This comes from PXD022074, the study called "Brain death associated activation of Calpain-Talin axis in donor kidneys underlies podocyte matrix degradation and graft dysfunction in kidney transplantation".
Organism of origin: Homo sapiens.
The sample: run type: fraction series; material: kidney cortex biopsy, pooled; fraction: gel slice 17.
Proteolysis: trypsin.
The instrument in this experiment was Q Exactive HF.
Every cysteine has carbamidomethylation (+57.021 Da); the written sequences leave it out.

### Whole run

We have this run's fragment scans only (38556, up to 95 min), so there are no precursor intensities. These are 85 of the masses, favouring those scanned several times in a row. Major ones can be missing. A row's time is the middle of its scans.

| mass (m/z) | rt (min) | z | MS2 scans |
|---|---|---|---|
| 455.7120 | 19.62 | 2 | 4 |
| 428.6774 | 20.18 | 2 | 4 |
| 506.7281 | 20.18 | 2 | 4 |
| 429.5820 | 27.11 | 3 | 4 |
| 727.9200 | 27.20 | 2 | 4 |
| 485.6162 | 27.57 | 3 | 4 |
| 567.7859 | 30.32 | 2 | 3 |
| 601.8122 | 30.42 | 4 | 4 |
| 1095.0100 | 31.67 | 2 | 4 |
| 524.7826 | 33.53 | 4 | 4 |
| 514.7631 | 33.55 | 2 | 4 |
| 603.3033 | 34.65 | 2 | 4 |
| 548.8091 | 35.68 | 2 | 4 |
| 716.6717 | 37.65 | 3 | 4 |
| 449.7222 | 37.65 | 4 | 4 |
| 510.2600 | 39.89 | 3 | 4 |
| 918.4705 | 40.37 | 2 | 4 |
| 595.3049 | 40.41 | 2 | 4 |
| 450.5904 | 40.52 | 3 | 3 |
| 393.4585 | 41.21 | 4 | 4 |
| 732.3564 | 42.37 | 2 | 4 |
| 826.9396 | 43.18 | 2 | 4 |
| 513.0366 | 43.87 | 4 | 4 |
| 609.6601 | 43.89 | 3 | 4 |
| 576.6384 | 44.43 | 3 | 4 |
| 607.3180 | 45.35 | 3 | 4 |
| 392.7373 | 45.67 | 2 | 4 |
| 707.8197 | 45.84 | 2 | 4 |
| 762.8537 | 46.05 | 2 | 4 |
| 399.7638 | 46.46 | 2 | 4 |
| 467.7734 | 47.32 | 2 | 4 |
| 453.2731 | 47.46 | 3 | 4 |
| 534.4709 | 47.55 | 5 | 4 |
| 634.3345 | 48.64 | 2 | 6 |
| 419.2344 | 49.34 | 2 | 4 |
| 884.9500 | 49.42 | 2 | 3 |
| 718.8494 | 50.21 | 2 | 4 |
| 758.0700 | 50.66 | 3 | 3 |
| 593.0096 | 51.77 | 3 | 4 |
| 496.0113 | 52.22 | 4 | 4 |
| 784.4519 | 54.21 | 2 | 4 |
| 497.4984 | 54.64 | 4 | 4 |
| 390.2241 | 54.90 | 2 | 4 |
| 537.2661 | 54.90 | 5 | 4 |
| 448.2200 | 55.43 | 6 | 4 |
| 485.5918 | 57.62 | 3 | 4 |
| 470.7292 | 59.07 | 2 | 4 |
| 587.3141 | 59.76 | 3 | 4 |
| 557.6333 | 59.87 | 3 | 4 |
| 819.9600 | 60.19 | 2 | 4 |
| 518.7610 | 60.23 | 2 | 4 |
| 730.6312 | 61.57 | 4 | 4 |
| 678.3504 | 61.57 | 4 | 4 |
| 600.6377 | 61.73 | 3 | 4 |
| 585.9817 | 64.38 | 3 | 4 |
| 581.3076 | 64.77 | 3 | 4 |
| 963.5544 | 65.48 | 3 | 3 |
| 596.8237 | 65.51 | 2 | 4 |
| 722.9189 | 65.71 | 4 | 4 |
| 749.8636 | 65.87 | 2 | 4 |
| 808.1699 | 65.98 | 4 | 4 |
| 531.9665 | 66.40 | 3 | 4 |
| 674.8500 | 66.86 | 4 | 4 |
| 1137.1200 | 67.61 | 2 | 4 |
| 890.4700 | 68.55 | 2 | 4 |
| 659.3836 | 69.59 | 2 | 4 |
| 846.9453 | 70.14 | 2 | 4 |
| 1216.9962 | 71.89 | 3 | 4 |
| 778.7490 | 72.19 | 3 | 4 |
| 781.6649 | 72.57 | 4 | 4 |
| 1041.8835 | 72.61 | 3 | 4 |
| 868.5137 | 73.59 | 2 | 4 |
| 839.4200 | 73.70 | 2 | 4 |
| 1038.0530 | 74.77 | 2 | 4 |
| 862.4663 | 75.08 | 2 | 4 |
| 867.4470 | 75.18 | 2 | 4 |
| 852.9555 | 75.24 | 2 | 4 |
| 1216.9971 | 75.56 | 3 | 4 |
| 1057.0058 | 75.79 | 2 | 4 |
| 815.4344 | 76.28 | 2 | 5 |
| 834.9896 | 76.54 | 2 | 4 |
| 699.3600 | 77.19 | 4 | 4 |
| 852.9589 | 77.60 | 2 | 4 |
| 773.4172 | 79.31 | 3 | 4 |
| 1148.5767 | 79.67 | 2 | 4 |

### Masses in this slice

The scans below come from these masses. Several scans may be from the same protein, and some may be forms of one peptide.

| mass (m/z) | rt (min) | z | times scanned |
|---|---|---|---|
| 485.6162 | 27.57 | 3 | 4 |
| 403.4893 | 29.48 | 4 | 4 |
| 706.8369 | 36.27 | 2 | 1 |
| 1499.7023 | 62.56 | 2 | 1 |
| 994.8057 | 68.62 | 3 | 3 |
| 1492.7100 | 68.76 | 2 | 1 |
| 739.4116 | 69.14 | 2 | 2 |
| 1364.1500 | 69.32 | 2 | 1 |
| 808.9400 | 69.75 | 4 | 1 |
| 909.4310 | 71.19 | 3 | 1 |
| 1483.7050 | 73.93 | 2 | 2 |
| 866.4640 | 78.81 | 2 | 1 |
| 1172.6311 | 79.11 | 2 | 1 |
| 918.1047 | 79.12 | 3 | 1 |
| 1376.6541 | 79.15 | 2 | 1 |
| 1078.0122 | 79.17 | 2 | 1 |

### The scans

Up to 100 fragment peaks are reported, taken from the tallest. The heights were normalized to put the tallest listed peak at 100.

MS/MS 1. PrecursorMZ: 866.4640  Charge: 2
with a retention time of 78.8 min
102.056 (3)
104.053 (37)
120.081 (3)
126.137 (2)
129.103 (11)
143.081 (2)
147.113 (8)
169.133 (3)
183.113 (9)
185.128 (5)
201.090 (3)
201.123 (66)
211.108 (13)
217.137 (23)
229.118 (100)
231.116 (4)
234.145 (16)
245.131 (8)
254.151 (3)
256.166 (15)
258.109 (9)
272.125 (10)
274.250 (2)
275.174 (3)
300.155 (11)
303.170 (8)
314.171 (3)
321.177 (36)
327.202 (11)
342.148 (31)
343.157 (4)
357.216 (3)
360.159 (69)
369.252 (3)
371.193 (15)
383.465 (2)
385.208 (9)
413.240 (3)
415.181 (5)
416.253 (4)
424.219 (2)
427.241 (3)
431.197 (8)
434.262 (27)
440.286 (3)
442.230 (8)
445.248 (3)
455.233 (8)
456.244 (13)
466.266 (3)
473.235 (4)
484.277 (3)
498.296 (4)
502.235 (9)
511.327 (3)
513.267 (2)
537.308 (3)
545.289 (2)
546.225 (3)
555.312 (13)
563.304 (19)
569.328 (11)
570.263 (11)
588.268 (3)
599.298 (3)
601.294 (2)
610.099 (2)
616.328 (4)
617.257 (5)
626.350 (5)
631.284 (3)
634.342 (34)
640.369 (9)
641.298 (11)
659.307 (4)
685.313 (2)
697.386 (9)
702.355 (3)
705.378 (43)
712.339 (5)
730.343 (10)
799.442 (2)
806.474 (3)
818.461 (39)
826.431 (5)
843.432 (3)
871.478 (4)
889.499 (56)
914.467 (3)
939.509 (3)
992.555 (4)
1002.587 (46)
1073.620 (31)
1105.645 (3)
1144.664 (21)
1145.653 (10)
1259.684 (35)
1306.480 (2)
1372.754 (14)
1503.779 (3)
Likeliest peptide: EVMLDAALALAAEISSK
How sure: almost certain, 99%
Assignments: 102.056 a1, 104.053 imm. M, 129.103 y1-18, 143.081 int(AA), 147.113 y1, 185.128 int(AL), 201.123 a2, 211.108 b2-18, 217.137 int(ML-28), 229.118 b2, 231.116 int(VM), 234.145 y2, 245.131 int(ML), 256.166 int(AAL), 258.109 int(DAA), 272.125 int(AAE), 300.155 int(LDA), 303.170 y3-18, 314.171 int(AEI), 321.177 y3, 327.202 int(AALA), 342.148 b3-18, 360.159 b3, 369.252 int(ALAL), 371.193 int(LDAA), 385.208 int(LAAE), 416.253 y4-18, 431.197 int(MLDA), 434.262 y4, 445.248 y9^2+, 455.233 b4-18, 537.308 y11^2+, 545.289 y5-18, 563.304 y5, 570.263 b5-18, 588.268 b5, 616.328 y6-18, 634.342 y6, 641.298 b6-18, 659.307 b6, 705.378 y7, 712.339 b7-18, 730.343 b7, 818.461 y8, 843.432 b8, 889.499 y9, 914.467 b9, 1002.587 y10, 1073.620 y11, 1144.664 y12, 1259.684 y13, 1372.754 y14

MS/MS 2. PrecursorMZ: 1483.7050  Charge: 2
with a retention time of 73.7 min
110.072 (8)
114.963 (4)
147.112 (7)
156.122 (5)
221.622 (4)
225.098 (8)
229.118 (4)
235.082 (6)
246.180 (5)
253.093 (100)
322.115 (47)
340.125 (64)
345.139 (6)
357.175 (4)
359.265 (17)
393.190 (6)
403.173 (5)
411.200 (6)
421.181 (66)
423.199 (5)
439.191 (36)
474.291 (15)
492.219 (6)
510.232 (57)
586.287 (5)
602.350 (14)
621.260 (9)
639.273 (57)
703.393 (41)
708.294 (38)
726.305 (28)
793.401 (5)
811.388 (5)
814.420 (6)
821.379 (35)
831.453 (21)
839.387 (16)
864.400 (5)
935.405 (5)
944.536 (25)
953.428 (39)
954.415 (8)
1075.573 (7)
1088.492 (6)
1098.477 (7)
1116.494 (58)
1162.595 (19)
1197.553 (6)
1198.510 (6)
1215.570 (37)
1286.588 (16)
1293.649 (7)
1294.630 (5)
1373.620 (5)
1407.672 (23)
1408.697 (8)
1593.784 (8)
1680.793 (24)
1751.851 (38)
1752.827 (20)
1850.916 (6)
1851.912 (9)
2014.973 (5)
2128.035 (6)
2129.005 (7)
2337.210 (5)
Likeliest peptide: DHSVAESLNYVASWNMSMLQTQDLVK
How sure: almost certain, 99%
Assignments: 110.072 imm. H, 147.112 y1, 225.098 a2, 229.118 int(DL), 235.082 b2-18, 246.180 y2, 253.093 b2, 322.115 b3-18, 340.125 b3, 345.139 int(TQD), 357.175 int(QDL), 359.265 y3, 411.200 a4, 421.181 b4-18, 439.191 b4, 474.291 y4, 492.219 b5-18, 510.232 b5, 602.350 y5, 621.260 b6-18, 639.273 b6, 703.393 y6, 708.294 b7-18, 726.305 b7, 811.388 a8, 814.420 y7-17, 821.379 b8-18, 831.453 y7, 839.387 b8, 935.405 b9-18, 944.536 y8, 953.428 b9, 1075.573 y9, 1088.492 a10, 1098.477 b10-18, 1116.494 b10, 1162.595 y10, 1197.553 b11-18, 1215.570 b11, 1286.588 b12, 1293.649 y11, 1373.620 b13, 1407.672 y12, 1593.784 y13, 1680.793 y14, 1751.851 y15, 1850.916 y16, 1851.912 y16 iso1, 2128.035 y18

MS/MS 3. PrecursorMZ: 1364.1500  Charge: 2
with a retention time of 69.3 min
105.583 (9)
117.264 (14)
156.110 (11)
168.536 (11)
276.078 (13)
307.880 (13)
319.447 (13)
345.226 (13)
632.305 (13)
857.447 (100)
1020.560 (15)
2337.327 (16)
Likeliest peptide: MFTAGIDLMDM(+15.99)ASDILQPKGDDVAR isolated at M+1
How sure: less likely, 25%
Other possibilities: MFTAGIDLM(+15.99)DMASDILQPKGDDVAR isolated at M+1 (less likely, 20%); M(+15.99)FTAGIDLMDMASDILQPKGDDVAR isolated at M+1 (less likely, 15%)
The doubt is over which residue is modified.
Assignments for the first candidate: 345.226 y3, 632.305 y6, 857.447 y8

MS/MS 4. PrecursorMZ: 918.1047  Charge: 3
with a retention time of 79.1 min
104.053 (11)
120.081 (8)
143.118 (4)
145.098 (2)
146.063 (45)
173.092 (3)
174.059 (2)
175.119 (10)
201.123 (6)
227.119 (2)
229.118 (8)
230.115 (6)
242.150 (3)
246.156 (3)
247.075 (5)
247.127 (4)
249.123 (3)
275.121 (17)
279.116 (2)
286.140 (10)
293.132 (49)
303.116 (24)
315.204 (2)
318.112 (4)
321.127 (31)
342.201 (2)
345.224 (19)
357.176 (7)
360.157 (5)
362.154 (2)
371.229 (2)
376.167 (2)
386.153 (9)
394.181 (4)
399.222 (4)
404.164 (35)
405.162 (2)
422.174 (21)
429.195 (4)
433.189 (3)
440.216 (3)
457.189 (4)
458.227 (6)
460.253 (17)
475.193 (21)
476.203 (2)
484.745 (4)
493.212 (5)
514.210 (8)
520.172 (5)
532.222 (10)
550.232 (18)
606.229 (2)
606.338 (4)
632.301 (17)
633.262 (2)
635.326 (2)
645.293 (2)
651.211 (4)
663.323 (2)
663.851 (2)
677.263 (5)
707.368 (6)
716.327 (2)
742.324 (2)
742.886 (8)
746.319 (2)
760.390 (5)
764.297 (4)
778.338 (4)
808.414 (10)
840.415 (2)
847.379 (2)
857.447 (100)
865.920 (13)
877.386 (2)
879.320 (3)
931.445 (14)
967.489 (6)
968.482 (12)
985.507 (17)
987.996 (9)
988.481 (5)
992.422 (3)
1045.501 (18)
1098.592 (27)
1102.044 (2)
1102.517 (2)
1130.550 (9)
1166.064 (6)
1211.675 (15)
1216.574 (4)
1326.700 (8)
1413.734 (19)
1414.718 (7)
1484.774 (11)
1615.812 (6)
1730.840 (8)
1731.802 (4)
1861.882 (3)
Likeliest peptide: (+42.01)-MFTAGIDLMDMASDILQPKGDDVAR
How sure: highly likely, 90%
Assignments: 104.053 imm. M, 120.081 imm. F, 145.098 int(TA-28), 146.063 a1, 173.092 int(TA), 174.059 b1, 175.119 y1, 201.123 int(ID-28), 229.118 int(ID), 230.115 int(TAG), 242.150 int(LQ), 246.156 y2, 247.075 int(MD), 249.123 int(FT), 286.140 int(GID), 293.132 a2, 303.116 b2-18, 318.112 int(DMA), 321.127 b2, 342.201 int(IDL), 345.224 y3, 357.176 int(AGID), 360.157 int(DLM), 394.181 a3, 399.222 int(GIDL), 404.164 b3-18, 422.174 b3, 460.253 y4, 484.745 y9-17^2+, 493.212 b4, 532.222 b5-18, 550.232 b5, 606.338 y11^2+, 632.301 y6, 635.326 a6, 663.323 b6, 663.851 y12^2+, 707.368 y13^2+, 742.886 y14^2+, 760.390 y7, 778.338 b7, 808.414 y15^2+, 840.415 y8-17, 857.447 y8, 865.920 y16^2+, 931.445 y17^2+, 967.489 y9-18, 968.482 y9-17, 985.507 y9, 987.996 y18^2+, 1045.501 y19^2+, 1098.592 y10, 1102.044 y20^2+, 1130.550 y21^2+, 1166.064 y22^2+, 1211.675 y11, 1326.700 y12, 1413.734 y13, 1484.774 y14, 1615.812 y15, 1730.840 y16, 1861.882 y17

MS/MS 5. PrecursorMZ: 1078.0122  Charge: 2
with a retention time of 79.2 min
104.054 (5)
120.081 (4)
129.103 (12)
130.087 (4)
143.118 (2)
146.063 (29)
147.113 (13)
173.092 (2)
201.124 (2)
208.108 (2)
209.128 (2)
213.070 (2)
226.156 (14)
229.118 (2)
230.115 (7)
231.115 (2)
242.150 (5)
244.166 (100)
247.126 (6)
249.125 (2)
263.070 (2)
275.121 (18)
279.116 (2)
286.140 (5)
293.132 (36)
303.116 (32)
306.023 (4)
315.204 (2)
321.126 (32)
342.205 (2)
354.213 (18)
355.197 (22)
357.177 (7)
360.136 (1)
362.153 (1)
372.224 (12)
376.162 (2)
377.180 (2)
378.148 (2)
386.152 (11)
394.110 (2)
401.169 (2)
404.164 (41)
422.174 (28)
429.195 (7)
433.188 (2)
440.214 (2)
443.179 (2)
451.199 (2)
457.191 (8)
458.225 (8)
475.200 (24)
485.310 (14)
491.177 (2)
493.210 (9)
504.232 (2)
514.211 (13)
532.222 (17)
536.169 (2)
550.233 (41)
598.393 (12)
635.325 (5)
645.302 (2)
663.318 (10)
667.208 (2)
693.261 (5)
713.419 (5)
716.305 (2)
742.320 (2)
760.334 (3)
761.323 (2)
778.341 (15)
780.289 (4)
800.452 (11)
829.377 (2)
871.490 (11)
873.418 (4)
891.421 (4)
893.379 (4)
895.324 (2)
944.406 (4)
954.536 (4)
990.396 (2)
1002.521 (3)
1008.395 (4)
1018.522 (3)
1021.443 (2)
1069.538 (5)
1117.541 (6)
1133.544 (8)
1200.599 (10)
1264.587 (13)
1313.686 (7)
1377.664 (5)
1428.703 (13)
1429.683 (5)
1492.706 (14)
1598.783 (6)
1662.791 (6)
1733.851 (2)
Against scan 4, this peptide measures about 597.28 Da lighter. Recurring here: scan 4's b2, b3, b4, b5, b6 and b7. Shifted by that mass: scan 4's y15 to 1018.522 (y9 here), y16 to 1133.544 (y10 here), y17 to 1264.587 (y11 here).
Likeliest peptide: (+42.01)-MFTAGIDLMDM(+15.99)ASDILQPK
How sure: more likely than not, 65%
Other possibilities: (+42.01)-MFTAGIDLM(+15.99)DMASDILQPK (less likely, 10%)
The doubt is over which residue is modified.
Assignments for the first candidate: 104.054 imm. M, 120.081 imm. F, 129.103 y1-18, 130.087 y1-17, 146.063 a1, 147.113 y1, 173.092 int(TA), 201.124 int(ID-28), 226.156 y2-18, 229.118 int(ID), 230.115 int(TAG), 231.115 int(FT-18), 242.150 int(LQ), 244.166 y2, 249.125 int(FT), 263.070 int(DM(+15.99)), 286.140 int(GID), 293.132 a2, 303.116 b2-18, 321.126 b2, 342.205 int(IDL), 354.213 y3-18, 355.197 y3-17, 357.177 int(AGID), 372.224 y3, 377.180 int(FTAG), 394.110 int(MDM(+15.99)), 404.164 b3-18, 422.174 b3, 475.200 b4-18, 485.310 y4, 493.210 b4, 532.222 b5-18, 550.233 b5, 598.393 y5, 635.325 a6, 645.302 b6-18, 663.318 b6, 713.419 y6, 760.334 b7-18, 778.341 b7, 800.452 y7, 871.490 y8, 873.418 b8-18, 891.421 b8, 1018.522 y9, 1133.544 y10, 1200.599 y11-64, 1264.587 y11, 1377.664 y12, 1428.703 y13-64, 1492.706 y13, 1662.791 y15, 1733.851 y16

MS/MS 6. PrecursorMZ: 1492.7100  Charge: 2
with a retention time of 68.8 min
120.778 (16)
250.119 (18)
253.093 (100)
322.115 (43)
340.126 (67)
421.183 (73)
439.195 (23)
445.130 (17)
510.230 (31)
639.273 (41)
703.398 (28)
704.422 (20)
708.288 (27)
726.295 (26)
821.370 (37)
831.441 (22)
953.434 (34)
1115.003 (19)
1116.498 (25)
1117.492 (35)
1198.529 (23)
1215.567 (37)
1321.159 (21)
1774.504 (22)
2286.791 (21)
Likeliest peptide: DHSVAESLNYVASWNMSM(+15.99)LQTQDLVK isolated at M+2
How sure: about even, 50%
Other possibilities: DHSVAESLNYVASWNM(+15.99)SMLQTQDLVK isolated at M+2 (less likely, 35%)
The doubt is over which residue is modified.
Assignments for the first candidate: 253.093 b2, 322.115 b3-18, 340.126 b3, 421.183 b4-18, 439.195 b4, 510.230 b5, 639.273 b6, 703.398 y6, 708.288 b7-18, 726.295 b7, 821.370 b8-18, 953.434 b9, 1116.498 b10, 1117.492 b10 iso1, 1198.529 b11-17, 1215.567 b11

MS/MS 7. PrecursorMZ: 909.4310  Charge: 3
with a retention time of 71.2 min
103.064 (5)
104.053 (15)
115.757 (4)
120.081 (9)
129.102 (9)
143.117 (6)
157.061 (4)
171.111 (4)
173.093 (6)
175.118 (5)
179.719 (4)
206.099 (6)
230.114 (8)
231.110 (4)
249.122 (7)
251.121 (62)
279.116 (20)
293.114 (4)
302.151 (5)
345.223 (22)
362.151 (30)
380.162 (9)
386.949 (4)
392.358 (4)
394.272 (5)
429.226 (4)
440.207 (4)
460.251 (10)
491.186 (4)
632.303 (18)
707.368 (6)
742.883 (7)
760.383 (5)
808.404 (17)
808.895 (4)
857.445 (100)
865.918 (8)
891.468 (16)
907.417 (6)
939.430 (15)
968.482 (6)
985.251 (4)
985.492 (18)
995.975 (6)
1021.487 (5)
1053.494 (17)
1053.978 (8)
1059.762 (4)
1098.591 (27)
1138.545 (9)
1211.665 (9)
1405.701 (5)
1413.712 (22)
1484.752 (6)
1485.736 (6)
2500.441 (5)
Compared with scan 4, this peptide measures about 26.02 Da lighter. Shared peaks include scan 4's y10, y11, y13, y13^2+, y14, y14^2+, y15^2+ and y16^2+.
Likeliest peptide: MFTAGIDLM(+15.99)DMASDILQPKGDDVAR
How sure: almost certain, 99%
Assignments: 104.053 imm. M, 120.081 imm. F, 143.117 int(GI-28), 171.111 int(GI), 173.093 int(TA), 175.118 y1, 230.114 int(TAG), 231.110 int(FT-18), 249.122 int(FT), 251.121 a2, 279.116 b2, 345.223 y3, 362.151 b3-18, 380.162 b3, 429.226 y8^2+, 460.251 y4, 632.303 y6, 707.368 y13^2+, 742.883 y14^2+, 760.383 y7, 808.404 y15^2+, 857.445 y8, 865.918 y16^2+, 939.430 y17^2+, 968.482 y9-17, 985.492 y9, 995.975 y18^2+, 1021.487 y19-64^2+, 1053.494 y19^2+, 1098.591 y10, 1138.545 y21^2+, 1211.665 y11, 1413.712 y13, 1484.752 y14

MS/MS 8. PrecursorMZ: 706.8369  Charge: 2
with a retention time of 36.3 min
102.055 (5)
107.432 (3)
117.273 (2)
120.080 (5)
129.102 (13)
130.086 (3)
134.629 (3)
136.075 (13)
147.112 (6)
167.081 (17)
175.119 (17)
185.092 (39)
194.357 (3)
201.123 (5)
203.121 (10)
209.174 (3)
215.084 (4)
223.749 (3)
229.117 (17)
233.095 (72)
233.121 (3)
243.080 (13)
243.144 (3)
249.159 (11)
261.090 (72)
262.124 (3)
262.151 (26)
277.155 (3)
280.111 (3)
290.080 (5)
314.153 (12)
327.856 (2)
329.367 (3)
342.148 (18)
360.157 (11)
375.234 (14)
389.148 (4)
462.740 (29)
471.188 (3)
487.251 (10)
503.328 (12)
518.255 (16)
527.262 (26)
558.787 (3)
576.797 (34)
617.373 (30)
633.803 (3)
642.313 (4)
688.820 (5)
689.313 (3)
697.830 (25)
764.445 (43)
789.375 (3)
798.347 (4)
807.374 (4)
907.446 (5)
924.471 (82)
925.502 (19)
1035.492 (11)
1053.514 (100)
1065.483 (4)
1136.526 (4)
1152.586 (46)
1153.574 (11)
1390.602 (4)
Likeliest peptide: EMVECFNKISR
How sure: almost certain, 99%
Assignments: 102.055 a1, 120.080 imm. F, 175.119 y1, 201.123 int(IS), 229.117 int(VE), 233.095 a2, 243.080 b2-18, 243.144 int(NK), 261.090 b2, 262.151 y2, 290.080 int(EC), 342.148 b3-18, 360.157 b3, 375.234 y3, 389.148 int(VEC), 462.740 y7^2+, 471.188 b4-18, 503.328 y4, 518.255 y8-18^2+, 527.262 y8^2+, 576.797 y9^2+, 617.373 y5, 633.803 y10-17^2+, 642.313 y10^2+, 697.830 precursor-18^2+, 764.445 y6, 907.446 y7-17, 924.471 y7, 1035.492 y8-18, 1053.514 y8, 1152.586 y9

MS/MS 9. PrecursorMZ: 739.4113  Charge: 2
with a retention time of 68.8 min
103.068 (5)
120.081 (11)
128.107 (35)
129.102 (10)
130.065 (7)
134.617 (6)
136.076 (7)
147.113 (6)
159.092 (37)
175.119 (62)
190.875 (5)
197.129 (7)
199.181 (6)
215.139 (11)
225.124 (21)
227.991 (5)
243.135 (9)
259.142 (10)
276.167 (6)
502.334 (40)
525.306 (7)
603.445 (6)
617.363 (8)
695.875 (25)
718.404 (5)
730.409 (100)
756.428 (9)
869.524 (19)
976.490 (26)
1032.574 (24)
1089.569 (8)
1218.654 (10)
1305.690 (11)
Likeliest peptide: (+42.01)-ISWYLRDIITR
How sure: highly likely, 90%
Assignments: 128.107 a1, 136.076 imm. Y, 159.092 imm. W, 175.119 y1, 215.139 a2, 225.124 b2-18, 243.135 b2, 259.142 y2-17, 276.167 y2, 502.334 y4, 525.306 y8^2+, 617.363 y5, 730.409 precursor-18^2+, 869.524 y7-17, 976.490 b7, 1032.574 y8-17, 1089.569 b8, 1218.654 y9-17, 1305.690 y10-17

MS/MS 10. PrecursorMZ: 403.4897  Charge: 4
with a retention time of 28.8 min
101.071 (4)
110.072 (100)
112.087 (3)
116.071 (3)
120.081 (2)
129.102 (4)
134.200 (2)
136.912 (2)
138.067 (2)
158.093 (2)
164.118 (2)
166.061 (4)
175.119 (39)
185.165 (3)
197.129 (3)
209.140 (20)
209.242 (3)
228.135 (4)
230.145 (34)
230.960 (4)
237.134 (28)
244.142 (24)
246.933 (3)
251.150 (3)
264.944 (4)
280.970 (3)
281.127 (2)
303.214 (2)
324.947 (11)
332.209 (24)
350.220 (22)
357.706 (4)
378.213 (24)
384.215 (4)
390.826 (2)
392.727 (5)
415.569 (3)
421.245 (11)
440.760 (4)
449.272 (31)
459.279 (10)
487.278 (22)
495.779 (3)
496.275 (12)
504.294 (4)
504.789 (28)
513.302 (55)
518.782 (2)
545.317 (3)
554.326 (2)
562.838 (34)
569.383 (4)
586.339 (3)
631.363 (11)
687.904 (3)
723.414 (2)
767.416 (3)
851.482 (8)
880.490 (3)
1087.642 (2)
Likeliest peptide: HVLHVQLNRPNKR
How sure: almost certain, 99%
Assignments: 101.071 imm. Q, 110.072 imm. H, 112.087 imm. R-17, 158.093 y1-17, 175.119 y1, 209.140 a2, 228.135 int(VQ), 237.134 b2, 244.142 b4^2+, 251.150 int(LH), 303.214 y2, 332.209 b3-18, 350.220 b3, 357.706 b6^2+, 384.215 y6-17^2+, 392.727 y6^2+, 421.245 y10^3+, 440.760 y7-17^2+, 449.272 y7^2+, 459.279 a4, 487.278 b4, 504.789 y8-17^2+, 513.302 y8^2+, 554.326 y9-17^2+, 562.838 y9^2+, 586.339 b5, 631.363 y10^2+, 687.904 y11^2+, 767.416 y6-17

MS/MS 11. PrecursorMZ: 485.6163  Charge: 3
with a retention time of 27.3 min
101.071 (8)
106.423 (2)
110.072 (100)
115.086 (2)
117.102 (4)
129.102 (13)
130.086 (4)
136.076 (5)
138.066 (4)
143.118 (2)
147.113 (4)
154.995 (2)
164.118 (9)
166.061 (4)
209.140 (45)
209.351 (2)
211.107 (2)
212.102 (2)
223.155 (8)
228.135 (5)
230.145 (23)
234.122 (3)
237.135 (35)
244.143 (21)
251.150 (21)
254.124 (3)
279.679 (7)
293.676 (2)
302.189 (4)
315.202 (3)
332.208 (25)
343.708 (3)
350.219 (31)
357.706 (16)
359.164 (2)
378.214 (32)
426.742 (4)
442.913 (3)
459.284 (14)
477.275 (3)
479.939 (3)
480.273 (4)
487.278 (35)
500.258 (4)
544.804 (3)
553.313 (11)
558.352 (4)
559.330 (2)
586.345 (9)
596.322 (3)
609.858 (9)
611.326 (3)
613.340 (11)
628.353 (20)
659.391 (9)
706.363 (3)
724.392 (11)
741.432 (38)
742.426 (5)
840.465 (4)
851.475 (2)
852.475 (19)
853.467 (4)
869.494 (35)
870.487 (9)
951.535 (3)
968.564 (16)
Relative to scan 10, this peptide measures about 156.10 Da lighter. The peaks in common include scan 10's b2, b3, b4, b4^2+, b5 and b6^2+. Moved by the same mass, divided by the ion's charge: that scan's y2 to 147.113 (y1 here), y10^2+ to 553.313 (y9^2+ here), y11^2+ to 609.858 (y10^2+ here).
Likeliest peptide: HVLHVQLNRPNK
How sure: almost certain, 99%
Assignments: 101.071 imm. Q, 110.072 imm. H, 129.102 y1-18, 130.086 y1-17, 147.113 y1, 209.140 a2, 212.102 int(PN), 223.155 int(LH-28), 228.135 int(VQ), 237.135 b2, 244.143 b4^2+, 251.150 int(LH), 293.676 b5^2+, 332.208 b3-18, 350.219 b3, 357.706 b6^2+, 426.742 y7-17^2+, 459.284 a4, 479.939 precursor-17^3+, 480.273 precursor-17^3+ iso1, 487.278 b4, 544.804 y9-17^2+, 553.313 y9^2+, 558.352 a5, 586.345 b5, 609.858 y10^2+, 611.326 y5-17, 628.353 y5, 659.391 y11^2+, 741.432 y6, 852.475 y7-17, 869.494 y7, 951.535 y8-17, 968.564 y8

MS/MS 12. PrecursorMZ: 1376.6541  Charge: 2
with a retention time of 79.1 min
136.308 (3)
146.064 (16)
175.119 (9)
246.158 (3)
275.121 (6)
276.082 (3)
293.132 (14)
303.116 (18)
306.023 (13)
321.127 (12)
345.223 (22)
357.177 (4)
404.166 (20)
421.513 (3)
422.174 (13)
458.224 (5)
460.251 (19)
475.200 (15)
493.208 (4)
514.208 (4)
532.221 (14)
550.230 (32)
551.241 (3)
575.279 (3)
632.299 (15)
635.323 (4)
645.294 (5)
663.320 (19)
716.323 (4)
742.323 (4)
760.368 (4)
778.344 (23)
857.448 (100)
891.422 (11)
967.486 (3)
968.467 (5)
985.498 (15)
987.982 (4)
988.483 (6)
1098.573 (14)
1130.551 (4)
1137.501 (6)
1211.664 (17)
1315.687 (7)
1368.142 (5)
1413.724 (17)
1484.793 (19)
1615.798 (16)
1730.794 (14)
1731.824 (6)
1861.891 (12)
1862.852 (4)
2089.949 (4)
The same neutral mass as scan 4, in a different charge state and at about the same time. The peaks in common include that scan's y10, y11, y13, y14, y15, y17, y18^2+ and y21^2+.
Likeliest peptide: (+42.01)-MFTAGIDLMDMASDILQPKGDDVAR
How sure: highly likely, 90%
Assignments: 146.064 a1, 175.119 y1, 246.158 y2, 293.132 a2, 303.116 b2-18, 321.127 b2, 345.223 y3, 357.177 int(AGID), 404.166 b3-18, 422.174 b3, 460.251 y4, 475.200 b4-18, 493.208 b4, 532.221 b5-18, 550.230 b5, 575.279 y5, 632.299 y6, 635.323 a6, 645.294 b6-18, 663.320 b6, 778.344 b7, 857.448 y8, 891.422 b8, 967.486 y9-18, 968.467 y9-17, 985.498 y9, 987.982 y18^2+, 988.483 y18^2+ iso1, 1098.573 y10, 1130.551 y21^2+, 1137.501 b10, 1211.664 y11, 1368.142 precursor-17^2+, 1413.724 y13, 1484.793 y14, 1615.798 y15, 1861.891 y17, 2089.949 y19

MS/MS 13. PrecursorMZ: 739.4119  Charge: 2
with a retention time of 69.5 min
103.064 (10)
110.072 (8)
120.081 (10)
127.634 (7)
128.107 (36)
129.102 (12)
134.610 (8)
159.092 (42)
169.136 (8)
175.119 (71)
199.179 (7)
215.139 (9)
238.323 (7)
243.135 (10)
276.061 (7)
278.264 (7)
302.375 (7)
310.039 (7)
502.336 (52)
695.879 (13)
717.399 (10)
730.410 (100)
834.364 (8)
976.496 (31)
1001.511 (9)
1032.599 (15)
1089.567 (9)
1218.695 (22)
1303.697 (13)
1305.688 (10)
Likeliest peptide: (+42.01)-ISWYLRDIITR
How sure: less likely, 35%
Assignments: 128.107 a1, 159.092 imm. W, 175.119 y1, 215.139 a2, 243.135 b2, 502.336 y4, 730.410 precursor-18^2+, 976.496 b7, 1032.599 y8-17, 1089.567 b8, 1303.697 b10, 1305.688 y10-17

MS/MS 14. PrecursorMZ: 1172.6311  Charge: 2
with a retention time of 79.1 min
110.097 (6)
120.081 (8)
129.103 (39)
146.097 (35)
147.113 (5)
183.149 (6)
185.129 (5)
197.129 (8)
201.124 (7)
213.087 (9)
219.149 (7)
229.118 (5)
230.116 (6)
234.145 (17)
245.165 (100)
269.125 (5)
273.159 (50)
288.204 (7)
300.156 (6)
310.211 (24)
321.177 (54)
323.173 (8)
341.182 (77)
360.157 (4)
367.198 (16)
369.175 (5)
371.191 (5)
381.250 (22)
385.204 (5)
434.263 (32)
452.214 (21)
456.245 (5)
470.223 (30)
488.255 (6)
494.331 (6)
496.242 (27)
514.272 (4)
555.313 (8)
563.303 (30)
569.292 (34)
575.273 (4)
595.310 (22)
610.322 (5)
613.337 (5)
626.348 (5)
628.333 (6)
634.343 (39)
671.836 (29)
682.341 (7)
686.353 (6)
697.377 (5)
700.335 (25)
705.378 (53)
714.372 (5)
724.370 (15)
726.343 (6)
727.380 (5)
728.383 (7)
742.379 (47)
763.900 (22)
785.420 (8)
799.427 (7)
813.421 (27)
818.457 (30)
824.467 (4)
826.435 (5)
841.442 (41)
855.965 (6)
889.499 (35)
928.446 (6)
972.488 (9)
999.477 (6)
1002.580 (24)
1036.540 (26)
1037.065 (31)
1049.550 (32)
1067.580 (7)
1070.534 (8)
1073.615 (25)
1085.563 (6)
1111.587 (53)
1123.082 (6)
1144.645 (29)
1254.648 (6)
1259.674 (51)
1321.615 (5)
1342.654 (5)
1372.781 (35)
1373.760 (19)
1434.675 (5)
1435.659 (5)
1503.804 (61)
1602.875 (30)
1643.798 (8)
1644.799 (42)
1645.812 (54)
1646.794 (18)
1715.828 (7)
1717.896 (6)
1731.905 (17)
Relative to scan 1, the neutral mass is about 612.33 Da heavier. Shared peaks include that scan's y7, y8, y9, y10, y11, y12, y13 and y14. Shifted by that mass: that scan's b2 to 841.442 (b7 here), b3 to 972.488 (b8 here), b7 to 1342.654 (b12 here).
Likeliest peptide: (+26.02)-VFPDKEVMLDAALALAAEISSK
How sure: more likely than not, 80%
Assignments: 120.081 imm. F, 129.103 y1-18, 147.113 y1, 185.129 int(AL), 201.124 int(IS), 213.087 int(PD), 229.118 int(EV), 234.145 y2, 245.165 a2, 273.159 b2, 300.156 int(LDA), 321.177 y3, 341.182 int(PDK), 360.157 int(FPD), 371.191 int(LDAA), 434.263 y4, 470.223 int(PDKE), 488.255 int(KEVM), 563.303 y5, 569.292 int(PDKEV), 613.337 b5, 634.343 y6, 671.836 b12^2+, 700.335 int(PDKEVM), 705.378 y7, 724.370 b6-18, 728.383 b13^2+, 742.379 b6, 763.900 b14^2+, 818.457 y8, 841.442 b7, 855.965 b16^2+, 889.499 y9, 972.488 b8, 1002.580 y10, 1036.540 y20^2+, 1067.580 b9-18, 1073.615 y11, 1085.563 b9, 1144.645 y12, 1259.674 y13, 1342.654 b12, 1372.781 y14, 1503.804 y15, 1602.875 y16, 1731.905 y17

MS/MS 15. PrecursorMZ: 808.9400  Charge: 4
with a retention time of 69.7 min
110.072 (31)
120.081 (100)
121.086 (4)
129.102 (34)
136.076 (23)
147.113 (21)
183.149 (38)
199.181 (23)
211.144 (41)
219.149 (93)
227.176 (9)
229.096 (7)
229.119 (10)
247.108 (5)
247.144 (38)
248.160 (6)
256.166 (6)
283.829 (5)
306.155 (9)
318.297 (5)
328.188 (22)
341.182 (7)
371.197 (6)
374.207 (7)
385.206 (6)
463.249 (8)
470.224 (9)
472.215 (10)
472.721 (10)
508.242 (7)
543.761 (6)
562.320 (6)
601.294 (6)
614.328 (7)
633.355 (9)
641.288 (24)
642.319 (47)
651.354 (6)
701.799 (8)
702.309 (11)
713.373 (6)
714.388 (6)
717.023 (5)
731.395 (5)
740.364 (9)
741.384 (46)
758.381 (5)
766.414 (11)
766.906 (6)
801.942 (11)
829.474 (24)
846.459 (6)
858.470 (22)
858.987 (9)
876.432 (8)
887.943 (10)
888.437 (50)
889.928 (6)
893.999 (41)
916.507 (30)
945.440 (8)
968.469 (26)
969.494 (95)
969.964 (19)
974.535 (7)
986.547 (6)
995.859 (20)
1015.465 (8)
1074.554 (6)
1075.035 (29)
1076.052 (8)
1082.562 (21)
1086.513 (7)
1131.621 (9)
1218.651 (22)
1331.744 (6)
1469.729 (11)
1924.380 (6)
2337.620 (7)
Likeliest peptide: VFPDKEVM(+15.99)LDAALALAAEISSKSPVAVQSTK isolated at M+1
How sure: almost certain, 98%
Assignments: 120.081 imm. F, 121.086 imm. F iso1, 129.102 y1-18, 147.113 y1, 219.149 a2, 247.144 b2, 248.160 y2, 256.166 int(AAL), 341.182 int(PDK), 385.206 int(LAAE), 463.249 y4, 470.224 int(PDKE), 562.320 y5, 633.355 y6, 766.414 y15^2+, 801.942 y16^2+, 829.474 y8, 858.470 y17^2+, 893.999 y18^2+, 916.507 y9, 945.440 b8-17, 995.859 y29^3+, 1131.621 y11, 1218.651 y12, 1331.744 y13

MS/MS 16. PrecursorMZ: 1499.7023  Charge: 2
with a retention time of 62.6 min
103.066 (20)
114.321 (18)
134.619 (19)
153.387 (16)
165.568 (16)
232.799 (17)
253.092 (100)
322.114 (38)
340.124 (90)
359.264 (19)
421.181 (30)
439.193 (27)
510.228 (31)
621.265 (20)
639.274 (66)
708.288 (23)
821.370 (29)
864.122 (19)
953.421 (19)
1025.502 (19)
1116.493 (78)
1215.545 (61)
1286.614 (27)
Compared with scan 2, the neutral mass is about 31.99 Da heavier. The peaks in common include that scan's b2, b3, b4, b5, b6, b9, b10 and y3.
Likeliest peptide: DHSVAESLNYVASWNM(+15.99)SM(+15.99)LQTQDLVK
How sure: highly likely, 90%
Assignments: 253.092 b2, 322.114 b3-18, 340.124 b3, 359.264 y3, 421.181 b4-18, 439.193 b4, 510.228 b5, 621.265 b6-18, 639.274 b6, 708.288 b7-18, 821.370 b8-18, 953.421 b9, 1116.493 b10

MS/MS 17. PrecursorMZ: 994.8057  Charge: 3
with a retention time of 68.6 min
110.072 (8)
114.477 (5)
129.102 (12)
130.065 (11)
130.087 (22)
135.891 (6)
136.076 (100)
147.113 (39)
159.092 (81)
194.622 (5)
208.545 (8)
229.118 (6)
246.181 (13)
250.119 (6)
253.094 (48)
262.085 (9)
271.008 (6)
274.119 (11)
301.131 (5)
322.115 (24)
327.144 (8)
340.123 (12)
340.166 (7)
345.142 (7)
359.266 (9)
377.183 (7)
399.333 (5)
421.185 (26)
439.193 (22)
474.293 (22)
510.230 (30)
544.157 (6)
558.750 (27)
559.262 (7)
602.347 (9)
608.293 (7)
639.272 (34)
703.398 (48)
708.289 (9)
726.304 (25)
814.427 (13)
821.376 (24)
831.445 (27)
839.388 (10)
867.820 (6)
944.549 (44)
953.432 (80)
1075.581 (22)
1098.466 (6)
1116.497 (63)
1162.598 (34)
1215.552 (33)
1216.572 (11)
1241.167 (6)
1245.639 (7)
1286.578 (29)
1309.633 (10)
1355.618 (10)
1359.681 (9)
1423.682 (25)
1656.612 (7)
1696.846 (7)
Against scan 16, this peptide measures about 15.99 Da lighter. Shared peaks include scan 16's b2, b3, b4, b5, b6, b9, b10 and y3.
Likeliest peptide: DHSVAESLNYVASWNM(+15.99)SMLQTQDLVK
How sure: almost certain, 99%
Assignments: 110.072 imm. H, 129.102 y1-18, 130.087 y1-17, 136.076 imm. Y, 147.113 y1, 159.092 imm. W, 229.118 int(DL), 246.181 y2, 253.094 b2, 262.085 int(NM(+15.99)), 274.119 int(SW), 301.131 int(WN), 322.115 b3-18, 340.123 b3, 345.142 int(TQD), 359.266 y3, 377.183 int(NYV), 421.185 b4-18, 439.193 b4, 474.293 y4, 510.230 b5, 558.750 b10^2+, 602.347 y5, 608.293 b11^2+, 639.272 b6, 703.398 y6, 708.289 b7-18, 726.304 b7, 814.427 y7-17, 821.376 b8-18, 831.445 y7, 839.388 b8, 944.549 y8, 953.432 b9, 1075.581 y9, 1098.466 b10-18, 1116.497 b10, 1162.598 y10, 1215.552 b11, 1286.578 b12, 1309.633 y11, 1355.618 b13-18, 1423.682 y12

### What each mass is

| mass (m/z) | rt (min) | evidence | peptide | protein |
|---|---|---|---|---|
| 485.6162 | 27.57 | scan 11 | HVLHVQLNRPNK | ECH1 |
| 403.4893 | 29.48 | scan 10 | HVLHVQLNRPNKR | ECH1 |
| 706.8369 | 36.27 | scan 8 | EMVECFNKISR | ECH1 |
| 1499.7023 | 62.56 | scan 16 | DHSVAESLNYVASWNM(+15.99)SM(+15.99)LQTQDLVK | ECH1 |
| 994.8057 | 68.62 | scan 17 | DHSVAESLNYVASWNM(+15.99)SMLQTQDLVK | ECH1 |
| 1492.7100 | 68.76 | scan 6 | DHSVAESLNYVASWNMSM(+15.99)LQTQDLVK isolated at M+2 (only a guess) | ECH1, if the peptide is right |
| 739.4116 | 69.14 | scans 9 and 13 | (+42.01)-ISWYLRDIITR | ECH1 |
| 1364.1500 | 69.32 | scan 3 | MFTAGIDLMDM(+15.99)ASDILQPKGDDVAR isolated at M+1 (only a guess) | ECH1, if the peptide is right |
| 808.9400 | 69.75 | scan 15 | VFPDKEVM(+15.99)LDAALALAAEISSKSPVAVQSTK isolated at M+1 | ECH1 |
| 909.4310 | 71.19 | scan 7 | MFTAGIDLM(+15.99)DMASDILQPKGDDVAR | ECH1 |
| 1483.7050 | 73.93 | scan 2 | DHSVAESLNYVASWNMSMLQTQDLVK | ECH1 |
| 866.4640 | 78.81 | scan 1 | EVMLDAALALAAEISSK | ECH1 |
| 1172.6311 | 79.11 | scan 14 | (+26.02)-VFPDKEVMLDAALALAAEISSK (uncertain) | ECH1, if the peptide is right |
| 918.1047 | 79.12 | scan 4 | (+42.01)-MFTAGIDLMDMASDILQPKGDDVAR | ECH1 |
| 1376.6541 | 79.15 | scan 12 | (+42.01)-MFTAGIDLMDMASDILQPKGDDVAR | ECH1 |
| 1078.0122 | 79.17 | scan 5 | (+42.01)-MFTAGIDLMDM(+15.99)ASDILQPK (uncertain) | ECH1, if the peptide is right |

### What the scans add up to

- Scans 1, 2, 4, 7, 8, 9, 10, 11, 12, 15, 16 and 17: 8 peptides of Delta(3,5)-Delta(2,4)-dienoyl-CoA isomerase, mitochondrial (ECH1, Q13011). These scans cover residues 66-78, 88-98, 113-148, 246-276 and 284-309 of its 328 residues. Scans 3, 5, 6, 13 and 14 may belong here too.